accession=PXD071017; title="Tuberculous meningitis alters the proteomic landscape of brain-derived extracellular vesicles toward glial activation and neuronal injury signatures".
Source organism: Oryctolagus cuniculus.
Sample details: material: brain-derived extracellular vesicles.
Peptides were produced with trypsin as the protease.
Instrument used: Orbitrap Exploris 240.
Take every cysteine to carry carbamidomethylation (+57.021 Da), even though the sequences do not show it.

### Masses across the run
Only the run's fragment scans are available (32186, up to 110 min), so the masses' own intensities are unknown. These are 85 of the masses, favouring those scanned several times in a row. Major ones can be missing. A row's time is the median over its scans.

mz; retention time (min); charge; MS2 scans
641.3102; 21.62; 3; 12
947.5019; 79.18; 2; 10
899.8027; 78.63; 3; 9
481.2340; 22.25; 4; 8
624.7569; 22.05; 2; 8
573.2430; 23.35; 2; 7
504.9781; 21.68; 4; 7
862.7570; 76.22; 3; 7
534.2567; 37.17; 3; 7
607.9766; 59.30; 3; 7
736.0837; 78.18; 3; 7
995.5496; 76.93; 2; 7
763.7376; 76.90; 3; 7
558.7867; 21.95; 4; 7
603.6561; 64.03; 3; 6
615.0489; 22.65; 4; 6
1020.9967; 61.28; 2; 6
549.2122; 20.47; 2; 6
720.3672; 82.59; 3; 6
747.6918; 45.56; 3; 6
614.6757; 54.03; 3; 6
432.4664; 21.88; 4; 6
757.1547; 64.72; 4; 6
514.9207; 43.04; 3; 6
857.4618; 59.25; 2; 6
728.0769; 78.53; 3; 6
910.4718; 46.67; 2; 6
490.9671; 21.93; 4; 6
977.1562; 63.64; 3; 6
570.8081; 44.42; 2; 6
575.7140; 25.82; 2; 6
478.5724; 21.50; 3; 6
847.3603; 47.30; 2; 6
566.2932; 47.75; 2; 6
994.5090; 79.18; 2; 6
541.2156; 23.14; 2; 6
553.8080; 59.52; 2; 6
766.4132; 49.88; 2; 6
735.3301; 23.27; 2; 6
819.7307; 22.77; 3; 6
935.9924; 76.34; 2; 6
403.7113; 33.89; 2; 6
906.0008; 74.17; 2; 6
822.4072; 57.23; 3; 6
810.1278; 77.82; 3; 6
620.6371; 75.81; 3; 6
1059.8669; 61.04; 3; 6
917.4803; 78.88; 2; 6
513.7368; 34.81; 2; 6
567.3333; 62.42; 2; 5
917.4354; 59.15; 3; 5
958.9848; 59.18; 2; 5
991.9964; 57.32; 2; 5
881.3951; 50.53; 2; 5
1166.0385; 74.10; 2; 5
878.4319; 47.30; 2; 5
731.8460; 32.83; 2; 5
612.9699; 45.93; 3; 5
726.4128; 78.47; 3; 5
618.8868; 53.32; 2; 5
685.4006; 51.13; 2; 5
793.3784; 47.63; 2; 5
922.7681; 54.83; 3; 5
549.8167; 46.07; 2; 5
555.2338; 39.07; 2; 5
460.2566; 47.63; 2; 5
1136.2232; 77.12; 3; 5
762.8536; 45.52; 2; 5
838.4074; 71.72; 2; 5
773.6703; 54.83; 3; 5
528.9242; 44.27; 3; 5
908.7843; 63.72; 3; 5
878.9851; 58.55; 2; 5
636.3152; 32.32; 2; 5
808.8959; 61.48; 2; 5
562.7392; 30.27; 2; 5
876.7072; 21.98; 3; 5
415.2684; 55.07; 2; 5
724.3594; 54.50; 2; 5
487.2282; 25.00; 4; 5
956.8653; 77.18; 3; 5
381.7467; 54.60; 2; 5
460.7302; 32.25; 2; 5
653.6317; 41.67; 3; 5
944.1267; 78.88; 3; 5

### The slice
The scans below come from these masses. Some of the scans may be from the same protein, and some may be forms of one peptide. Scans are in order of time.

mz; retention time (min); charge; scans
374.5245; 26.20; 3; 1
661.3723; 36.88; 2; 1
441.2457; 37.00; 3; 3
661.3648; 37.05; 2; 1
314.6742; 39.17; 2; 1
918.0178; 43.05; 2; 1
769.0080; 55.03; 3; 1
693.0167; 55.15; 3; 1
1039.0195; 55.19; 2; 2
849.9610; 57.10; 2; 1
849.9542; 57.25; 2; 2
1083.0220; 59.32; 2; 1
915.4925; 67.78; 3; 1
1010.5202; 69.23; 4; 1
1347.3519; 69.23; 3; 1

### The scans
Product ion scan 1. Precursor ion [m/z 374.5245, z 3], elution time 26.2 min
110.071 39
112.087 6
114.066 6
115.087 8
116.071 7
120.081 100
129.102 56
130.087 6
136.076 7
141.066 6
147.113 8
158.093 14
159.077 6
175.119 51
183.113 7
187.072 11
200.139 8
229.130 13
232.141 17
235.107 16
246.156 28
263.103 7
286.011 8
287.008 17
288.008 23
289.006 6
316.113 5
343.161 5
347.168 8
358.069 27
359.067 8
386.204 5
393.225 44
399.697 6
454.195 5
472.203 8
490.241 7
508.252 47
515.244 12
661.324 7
Top candidate: AKGEEVDFAR (almost certain)
Protein: Dimethylarginine dimethylaminohydrolase 1 (DDAH1, G1SNI4)
Peaks accounted for: y1 175.119 | y2 246.156 | y3 393.225 | y4 508.252 | b2 200.139 | b4 386.204 | b5 515.244 | y1-NH3 158.093 | y2-NH3 229.130 | y4-H2O 490.241 | b2-NH3 183.113 | b3-H2O++ 120.081 | int. GE-CO 159.077 | int. GE 187.072 | int. DF-CO 235.107 | int. DF 263.103 | int. GEE 316.113 | imm. R-NH3 112.087

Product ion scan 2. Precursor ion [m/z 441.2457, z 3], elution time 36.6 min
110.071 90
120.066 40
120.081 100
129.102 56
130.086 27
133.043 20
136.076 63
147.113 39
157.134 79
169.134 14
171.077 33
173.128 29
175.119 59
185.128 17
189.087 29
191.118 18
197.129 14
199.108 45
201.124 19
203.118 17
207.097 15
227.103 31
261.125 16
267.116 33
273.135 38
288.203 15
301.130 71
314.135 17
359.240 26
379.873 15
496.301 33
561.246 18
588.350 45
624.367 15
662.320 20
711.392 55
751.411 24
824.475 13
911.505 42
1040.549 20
Top candidate: ALPESLSQHALR (almost certain)
Protein: Dimethylarginine dimethylaminohydrolase 1 (DDAH1, G1SNI4)
Peaks accounted for: y1 175.119 | y2 288.203 | y3 359.240 | y4 496.301 | y6 711.392 | y7 824.475 | y8 911.505 | y9 1040.549 | y10+++ 379.873 | b2 185.128 | a2 157.134 | int. PES 314.135 | imm. H 110.071

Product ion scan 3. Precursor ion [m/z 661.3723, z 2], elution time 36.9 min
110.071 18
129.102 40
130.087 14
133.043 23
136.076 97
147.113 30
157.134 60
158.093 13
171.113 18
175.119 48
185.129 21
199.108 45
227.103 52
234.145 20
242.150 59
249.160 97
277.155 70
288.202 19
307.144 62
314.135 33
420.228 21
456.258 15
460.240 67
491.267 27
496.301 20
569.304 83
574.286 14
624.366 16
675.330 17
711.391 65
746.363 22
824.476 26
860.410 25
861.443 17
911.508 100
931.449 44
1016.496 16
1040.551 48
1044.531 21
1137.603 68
The same neutral mass as scan 2, in a different charge state and at about the same time. Recurring here: that scan's b2, y1, y2, y4, y6, y7, y8 and y9.
Top candidate: ALPESLSQHALR (highly likely)
Protein: Dimethylarginine dimethylaminohydrolase 1 (DDAH1, G1SNI4)
Peaks accounted for: y1 175.119 | y2 288.202 | y4 496.301 | y6 711.391 | y7 824.476 | y8 911.508 | y8++ 456.258 | y9 1040.551 | y10 1137.603 | y10++ 569.304 | b2 185.129 | y1-NH3 158.093 | a2 157.134 | int. PE-CO 199.108 | int. PE 227.103 | int. PES 314.135 | imm. H 110.071

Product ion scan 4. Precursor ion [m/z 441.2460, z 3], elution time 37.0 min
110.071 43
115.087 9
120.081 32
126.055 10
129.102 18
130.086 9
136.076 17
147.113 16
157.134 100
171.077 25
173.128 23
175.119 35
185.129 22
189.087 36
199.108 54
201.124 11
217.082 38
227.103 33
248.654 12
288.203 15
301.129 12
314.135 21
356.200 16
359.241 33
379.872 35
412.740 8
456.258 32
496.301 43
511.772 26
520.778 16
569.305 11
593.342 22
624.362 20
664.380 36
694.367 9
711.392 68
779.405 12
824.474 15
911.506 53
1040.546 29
Same precursor as scan 2 and at about the same time. Shared peaks include that scan's y2, y3, y4, y6, y7, y8, y9 and y10+++.
Top candidate: ALPESLSQHALR (almost certain)
Protein: Dimethylarginine dimethylaminohydrolase 1 (DDAH1, G1SNI4)
Peaks accounted for: y1 175.119 | y2 288.203 | y3 359.241 | y4 496.301 | y4++ 248.654 | y5 624.362 | y6 711.392 | y6++ 356.200 | y7 824.474 | y7++ 412.740 | y8 911.506 | y8++ 456.258 | y9 1040.546 | y9++ 520.778 | y10++ 569.305 | y10+++ 379.872 | b2 185.129 | y6-NH3 694.367 | y9-H2O++ 511.772 | a2 157.134 | int. SL-CO 173.128 | int. ES-CO 189.087 | int. PE-CO 199.108 | int. SL 201.124 | int. ES 217.082 | int. PE 227.103 | int. PES 314.135 | imm. H 110.071

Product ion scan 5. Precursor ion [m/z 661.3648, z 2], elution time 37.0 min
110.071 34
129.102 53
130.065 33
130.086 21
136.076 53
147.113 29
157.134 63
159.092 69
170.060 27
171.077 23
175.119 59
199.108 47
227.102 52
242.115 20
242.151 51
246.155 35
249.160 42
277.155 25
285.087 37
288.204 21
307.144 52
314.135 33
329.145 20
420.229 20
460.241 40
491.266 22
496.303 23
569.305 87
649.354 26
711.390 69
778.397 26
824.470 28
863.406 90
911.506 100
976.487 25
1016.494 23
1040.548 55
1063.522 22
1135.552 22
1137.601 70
The same neutral mass as scan 2, at another charge and at about the same time. Recurring here: scan 2's y1, y2, y4, y6, y7, y8 and y9.
Top candidate: ALPESLSQHALR (almost certain)
Protein: Dimethylarginine dimethylaminohydrolase 1 (DDAH1, G1SNI4)
Peaks accounted for: y1 175.119 | y2 288.204 | y4 496.303 | y6 711.390 | y7 824.470 | y8 911.506 | y9 1040.548 | y10 1137.601 | y10++ 569.305 | a2 157.134 | int. PES 314.135 | imm. H 110.071

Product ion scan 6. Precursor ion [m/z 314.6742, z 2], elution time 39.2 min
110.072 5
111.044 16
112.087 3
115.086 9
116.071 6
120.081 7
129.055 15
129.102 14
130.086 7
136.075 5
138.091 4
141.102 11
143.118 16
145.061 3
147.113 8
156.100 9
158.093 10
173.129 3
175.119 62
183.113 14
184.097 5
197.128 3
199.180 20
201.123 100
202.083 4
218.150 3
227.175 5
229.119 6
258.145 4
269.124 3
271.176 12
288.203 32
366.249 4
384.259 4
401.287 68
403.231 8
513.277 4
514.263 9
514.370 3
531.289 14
Top candidate: GAPAGGAK (highly likely)
Protein: Neuron navigator 1 (NAV1, G1U5Y9)
Peaks accounted for: y1 147.113 | y2 218.150 | y5 403.231 | y1-H2O 129.102 | y1-NH3 130.086 | y2-NH3 201.123 | y3-NH3 258.145

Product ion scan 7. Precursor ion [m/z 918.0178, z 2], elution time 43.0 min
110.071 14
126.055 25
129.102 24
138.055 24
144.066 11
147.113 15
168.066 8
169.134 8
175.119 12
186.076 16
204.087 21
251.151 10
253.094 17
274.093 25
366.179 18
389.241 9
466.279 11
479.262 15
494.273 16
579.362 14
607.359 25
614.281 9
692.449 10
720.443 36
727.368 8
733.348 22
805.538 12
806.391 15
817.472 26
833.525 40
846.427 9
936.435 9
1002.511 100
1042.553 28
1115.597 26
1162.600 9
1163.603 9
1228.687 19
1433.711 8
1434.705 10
Top candidate: LKDHLLIPVSNSELEK (highly likely)
Protein: Dimethylarginine dimethylaminohydrolase 1 (DDAH1, G1SNI4)
Peaks accounted for: y1 147.113 | y3 389.241 | y7 806.391 | y9 1002.511 | y10 1115.597 | y11 1228.687 | b4 494.273 | b5 607.359 | b6 720.443 | b7 833.525 | y1-H2O 129.102 | a4 466.279 | a5 579.362 | a6 692.449 | int. HL 251.151 | int. DH 253.094 | int. DHL 366.179 | int. DHLL 479.262 | int. PVSNSE 614.281 | imm. H 110.071

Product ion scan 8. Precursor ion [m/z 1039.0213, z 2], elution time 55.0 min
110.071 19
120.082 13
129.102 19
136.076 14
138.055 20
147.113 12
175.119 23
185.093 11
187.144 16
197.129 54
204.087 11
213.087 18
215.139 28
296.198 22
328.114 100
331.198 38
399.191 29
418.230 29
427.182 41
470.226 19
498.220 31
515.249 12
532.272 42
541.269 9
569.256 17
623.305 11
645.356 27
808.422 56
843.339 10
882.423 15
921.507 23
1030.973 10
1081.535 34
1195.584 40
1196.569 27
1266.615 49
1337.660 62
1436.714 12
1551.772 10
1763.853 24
Top candidate: LTVPDDVAANCIYINSPSK (almost certain)
Protein: Dimethylarginine dimethylaminohydrolase 1 (DDAH1, G1SNI4)
Peaks accounted for: y1 147.113 | y3 331.198 | y4 418.230 | y5 532.272 | y6 645.356 | y7 808.422 | y8 921.507 | y9 1081.535 | y9++ 541.269 | y10 1195.584 | y11 1266.615 | y12 1337.660 | y13 1436.714 | y14 1551.772 | y16 1763.853 | y16++ 882.423 | b2 215.139 | y1-H2O 129.102 | y5-NH3 515.249 | b2-H2O 197.129 | b3-H2O 296.198 | b6-H2O 623.305 | a2 187.144 | int. SP 185.093 | int. PD 213.087 | int. PDD 328.114 | int. VPDD 427.182 | int. PDDVA 498.220 | int. PDDVAA 569.256 | imm. Y 136.076

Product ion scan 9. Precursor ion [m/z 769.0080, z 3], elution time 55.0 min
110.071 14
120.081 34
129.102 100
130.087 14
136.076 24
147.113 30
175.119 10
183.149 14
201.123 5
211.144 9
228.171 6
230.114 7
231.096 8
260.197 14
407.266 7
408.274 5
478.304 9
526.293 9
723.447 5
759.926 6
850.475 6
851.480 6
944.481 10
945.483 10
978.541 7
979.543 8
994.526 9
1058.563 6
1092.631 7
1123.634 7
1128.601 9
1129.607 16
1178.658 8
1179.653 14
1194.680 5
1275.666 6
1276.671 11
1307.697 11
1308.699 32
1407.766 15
Top candidate: no peptide assigned

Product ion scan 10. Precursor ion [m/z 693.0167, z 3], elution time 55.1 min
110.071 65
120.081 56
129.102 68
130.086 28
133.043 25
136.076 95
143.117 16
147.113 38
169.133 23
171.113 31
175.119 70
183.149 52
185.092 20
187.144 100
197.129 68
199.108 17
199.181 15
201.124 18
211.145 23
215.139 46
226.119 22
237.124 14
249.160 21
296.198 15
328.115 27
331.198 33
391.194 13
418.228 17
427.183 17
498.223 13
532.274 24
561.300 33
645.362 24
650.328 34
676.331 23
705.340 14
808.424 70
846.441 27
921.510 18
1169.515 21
The same neutral mass as scan 8, in a different charge state and at about the same time. Shared peaks include scan 8's b2, y1, y3, y4, y5, y6, y7 and y8.
Top candidate: LTVPDDVAANCIYINSPSK (highly likely)
Protein: Dimethylarginine dimethylaminohydrolase 1 (DDAH1, G1SNI4)
Peaks accounted for: y1 147.113 | y3 331.198 | y4 418.228 | y5 532.274 | y6 645.362 | y7 808.424 | y8 921.510 | b2 215.139 | y1-H2O 129.102 | y1-NH3 130.086 | b2-H2O 197.129 | b3-H2O 296.198 | a2 187.144 | int. VA-CO 143.117 | int. VA 171.113 | int. SP 185.092 | int. TV 201.124 | int. PDD 328.115 | int. VPDD 427.183 | int. PDDVA 498.223 | imm. C(cam) 133.043 | imm. Y 136.076

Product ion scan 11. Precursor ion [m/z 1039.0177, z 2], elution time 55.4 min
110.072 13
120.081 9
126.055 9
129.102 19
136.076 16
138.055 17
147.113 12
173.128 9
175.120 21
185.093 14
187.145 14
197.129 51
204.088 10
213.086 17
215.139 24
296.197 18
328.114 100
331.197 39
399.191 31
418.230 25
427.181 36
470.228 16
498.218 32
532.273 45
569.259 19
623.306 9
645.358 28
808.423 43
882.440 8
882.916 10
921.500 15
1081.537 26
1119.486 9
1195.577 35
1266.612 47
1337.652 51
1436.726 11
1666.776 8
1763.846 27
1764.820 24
Same precursor as scan 8 and at about the same time. The peaks in common include that scan's y6, y7, y8, y9, y10, y11, y12 and y13.
Top candidate: LTVPDDVAANCIYINSPSK (almost certain)
Protein: Dimethylarginine dimethylaminohydrolase 1 (DDAH1, G1SNI4)
Peaks accounted for: y1 147.113 | y3 331.197 | y4 418.230 | y5 532.273 | y6 645.358 | y7 808.423 | y8 921.500 | y9 1081.537 | y10 1195.577 | y11 1266.612 | y12 1337.652 | y13 1436.726 | y15 1666.776 | b2 215.139 | y1-H2O 129.102 | b2-H2O 197.129 | b3-H2O 296.197 | b6-H2O 623.306 | a2 187.145 | int. SP 185.093 | int. PD 213.086 | int. PDD 328.114 | int. VPDD 427.181 | int. PDDVA 498.218 | int. PDDVAA 569.259 | imm. Y 136.076

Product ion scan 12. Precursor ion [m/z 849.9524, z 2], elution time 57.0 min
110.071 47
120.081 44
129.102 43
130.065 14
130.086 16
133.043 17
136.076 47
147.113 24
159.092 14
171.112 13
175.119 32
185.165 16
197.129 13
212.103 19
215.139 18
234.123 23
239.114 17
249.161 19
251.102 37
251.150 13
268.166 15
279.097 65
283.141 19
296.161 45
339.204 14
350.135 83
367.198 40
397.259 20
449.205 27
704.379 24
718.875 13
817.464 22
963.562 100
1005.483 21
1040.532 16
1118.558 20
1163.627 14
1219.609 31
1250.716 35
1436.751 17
Top candidate: DYAVSTVPVADALHLK (highly likely)
Protein: Dimethylarginine dimethylaminohydrolase 1 (DDAH1, G1SNI4)
Peaks accounted for: y1 147.113 | y3 397.259 | y9 963.562 | y12 1250.716 | b2 279.097 | b3 350.135 | b4 449.205 | y1-H2O 129.102 | y1-NH3 130.086 | a2 251.102 | int. AV 171.112 | int. VP 197.129 | int. LH 251.150 | int. PVA 268.166 | imm. H 110.071 | imm. Y 136.076

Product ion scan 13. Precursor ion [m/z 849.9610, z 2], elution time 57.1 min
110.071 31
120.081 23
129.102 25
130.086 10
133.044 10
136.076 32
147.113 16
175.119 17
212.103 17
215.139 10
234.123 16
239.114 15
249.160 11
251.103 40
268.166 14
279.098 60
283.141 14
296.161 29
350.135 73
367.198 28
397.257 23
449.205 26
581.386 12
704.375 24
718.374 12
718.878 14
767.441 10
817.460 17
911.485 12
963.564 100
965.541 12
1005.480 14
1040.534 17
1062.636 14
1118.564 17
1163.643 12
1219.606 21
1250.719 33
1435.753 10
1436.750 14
The same precursor as scan 12 and at about the same time. Recurring here: scan 12's b2, b3, b4, y1, y3, y9 and y12.
Top candidate: DYAVSTVPVADALHLK (almost certain)
Protein: Dimethylarginine dimethylaminohydrolase 1 (DDAH1, G1SNI4)
Peaks accounted for: y1 147.113 | y3 397.257 | y5 581.386 | y7 767.441 | y9 963.564 | y10 1062.636 | y12 1250.719 | b2 279.098 | b3 350.135 | b4 449.205 | y1-H2O 129.102 | y1-NH3 130.086 | a2 251.103 | int. PVA 268.166 | imm. H 110.071 | imm. Y 136.076

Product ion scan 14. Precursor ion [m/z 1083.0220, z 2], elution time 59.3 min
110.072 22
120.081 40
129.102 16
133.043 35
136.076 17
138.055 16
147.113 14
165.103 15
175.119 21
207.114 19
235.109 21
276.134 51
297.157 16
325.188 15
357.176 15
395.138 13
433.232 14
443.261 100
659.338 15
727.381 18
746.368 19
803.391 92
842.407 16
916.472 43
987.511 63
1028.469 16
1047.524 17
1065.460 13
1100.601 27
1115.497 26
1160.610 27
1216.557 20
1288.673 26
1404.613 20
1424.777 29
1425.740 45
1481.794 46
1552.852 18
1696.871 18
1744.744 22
Top candidate: SFCSMAGPNLIAIGSSEPAQK (almost certain)
Protein: Dimethylarginine dimethylaminohydrolase 1 (DDAH1, G1SNI4)
Peaks accounted for: y1 147.113 | y4 443.261 | y6 659.338 | y7 746.368 | y8 803.391 | y9 916.472 | y10 987.511 | y11 1100.601 | y14 1424.777 | y15 1481.794 | y16 1552.852 | b2 235.109 | b3 395.138 | b10 1065.460 | y1-H2O 129.102 | a2 207.114 | int. PAQ 297.157 | int. PNL 325.188 | imm. F 120.081 | imm. C(cam) 133.043

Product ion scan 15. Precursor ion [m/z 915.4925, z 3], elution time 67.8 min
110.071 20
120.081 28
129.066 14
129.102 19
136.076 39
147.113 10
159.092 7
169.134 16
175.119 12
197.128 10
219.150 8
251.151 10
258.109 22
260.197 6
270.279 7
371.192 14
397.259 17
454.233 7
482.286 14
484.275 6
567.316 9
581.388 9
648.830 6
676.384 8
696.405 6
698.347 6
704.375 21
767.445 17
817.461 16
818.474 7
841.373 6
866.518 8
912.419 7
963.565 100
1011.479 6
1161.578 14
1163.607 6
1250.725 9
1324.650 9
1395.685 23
Against scan 13, this peptide measures about 1045.55 Da heavier. Recurring here: scan 13's y1, y3, y5, y7, y9 and y12. Moved by the same mass: that scan's b2 to 1324.650 (b12 here), b3 to 1395.685 (b13 here).
Top candidate: GAEILADTFKDYAVSTVPVADALHLK (almost certain)
Protein: Dimethylarginine dimethylaminohydrolase 1 (DDAH1, G1SNI4)
Peaks accounted for: y1 147.113 | y2 260.197 | y3 397.259 | y5 581.388 | y6 696.405 | y7 767.445 | y8 866.518 | y9 963.565 | y9++ 482.286 | y12 1250.725 | b2 129.066 | b3 258.109 | b4 371.192 | b5 484.275 | b11 1161.578 | b12 1324.650 | b13 1395.685 | b13++ 698.347 | y1-H2O 129.102 | int. VP-CO 169.134 | int. VP 197.128 | int. LH 251.151 | int. PVADA 454.233 | int. PVADAL 567.316 | imm. H 110.071 | imm. F 120.081 | imm. Y 136.076

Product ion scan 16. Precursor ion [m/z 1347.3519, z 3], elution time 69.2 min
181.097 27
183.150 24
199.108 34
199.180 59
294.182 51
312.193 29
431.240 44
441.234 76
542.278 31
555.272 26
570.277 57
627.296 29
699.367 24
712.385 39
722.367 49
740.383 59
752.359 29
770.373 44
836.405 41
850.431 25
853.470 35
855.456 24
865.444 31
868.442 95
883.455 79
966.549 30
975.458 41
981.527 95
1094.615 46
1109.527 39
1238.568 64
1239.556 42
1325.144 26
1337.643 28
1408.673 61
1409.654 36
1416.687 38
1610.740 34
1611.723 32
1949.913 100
Top candidate: IIPTLEEGLQLPSPTATSQLPLESDAVECLNYQHFK with an M+1 precursor (highly likely)
Protein: Heterogeneous nuclear ribonucleoprotein K (HNRNPK, O19049)
Peaks accounted for: y2 294.182 | y3 431.240 | y5 722.367 | y6 836.405 | y8 1109.527 | y8++ 555.272 | y9 1238.568 | y10 1337.643 | y11 1408.673 | y13 1610.740 | y16 1949.913 | y16++ 975.458 | y25++ 1416.687 | b8 853.470 | b9 966.549 | b10 1094.615 | y4-NH3 542.278 | a2 199.180 | int. PT-H2O 181.097 | int. PT 199.108 | int. IPT 312.193 | int. PTLE 441.234 | int. PTLEE 570.277

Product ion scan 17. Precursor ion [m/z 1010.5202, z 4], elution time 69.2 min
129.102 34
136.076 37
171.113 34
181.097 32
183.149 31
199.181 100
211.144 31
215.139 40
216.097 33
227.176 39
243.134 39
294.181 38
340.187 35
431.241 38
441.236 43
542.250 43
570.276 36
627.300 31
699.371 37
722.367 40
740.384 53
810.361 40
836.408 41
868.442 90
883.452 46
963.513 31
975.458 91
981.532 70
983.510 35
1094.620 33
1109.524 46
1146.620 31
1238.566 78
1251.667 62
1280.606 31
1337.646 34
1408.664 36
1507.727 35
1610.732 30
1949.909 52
Top candidate: IIPTLEEGLQLPSPTATSQLPLESDAVECLNYQHFK (highly likely)
Protein: Heterogeneous nuclear ribonucleoprotein K (HNRNPK, O19049)
Peaks accounted for: y2 294.181 | y3 431.241 | y5 722.367 | y6 836.408 | y8 1109.524 | y9 1238.566 | y10 1337.646 | y11 1408.664 | y13 1610.732 | y16 1949.909 | y16++ 975.458 | b2 227.176 | b10 1094.620 | y1-H2O 129.102 | a2 199.181 | int. GL 171.113 | int. IP-CO 183.149 | int. IP 211.144 | int. TL 215.139 | int. SQ 216.097 | int. LE 243.134 | int. PLE 340.187 | int. PTLE 441.236 | int. PLESD 542.250 | int. PTLEE 570.276 | int. PTLEEG 627.300 | imm. Y 136.076

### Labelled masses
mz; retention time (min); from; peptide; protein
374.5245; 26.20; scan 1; AKGEEVDFAR; DDAH1
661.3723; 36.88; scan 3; ALPESLSQHALR; DDAH1
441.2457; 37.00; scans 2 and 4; ALPESLSQHALR; DDAH1
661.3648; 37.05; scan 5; ALPESLSQHALR; DDAH1
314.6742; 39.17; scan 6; GAPAGGAK; NAV1
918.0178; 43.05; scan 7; LKDHLLIPVSNSELEK; DDAH1
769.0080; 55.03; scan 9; unlabelled; -
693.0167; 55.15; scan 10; LTVPDDVAANCIYINSPSK; DDAH1
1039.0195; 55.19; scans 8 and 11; LTVPDDVAANCIYINSPSK; DDAH1
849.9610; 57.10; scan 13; DYAVSTVPVADALHLK; DDAH1
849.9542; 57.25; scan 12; DYAVSTVPVADALHLK; DDAH1
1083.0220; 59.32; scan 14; SFCSMAGPNLIAIGSSEPAQK; DDAH1
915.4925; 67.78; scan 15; GAEILADTFKDYAVSTVPVADALHLK; DDAH1
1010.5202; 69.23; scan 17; IIPTLEEGLQLPSPTATSQLPLESDAVECLNYQHFK; HNRNPK
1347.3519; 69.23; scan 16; IIPTLEEGLQLPSPTATSQLPLESDAVECLNYQHFK with an M+1 precursor; HNRNPK

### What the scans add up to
- Scans 1, 2, 3, 4, 5, 7, 8, 10, 11, 12, 13, 14 and 15: 7 peptides of Dimethylarginine dimethylaminohydrolase 1 (DDAH1, G1SNI4). These scans cover residues 71-82, 84-93, 201-247, 263-281 and 303-318 of its 336 residues.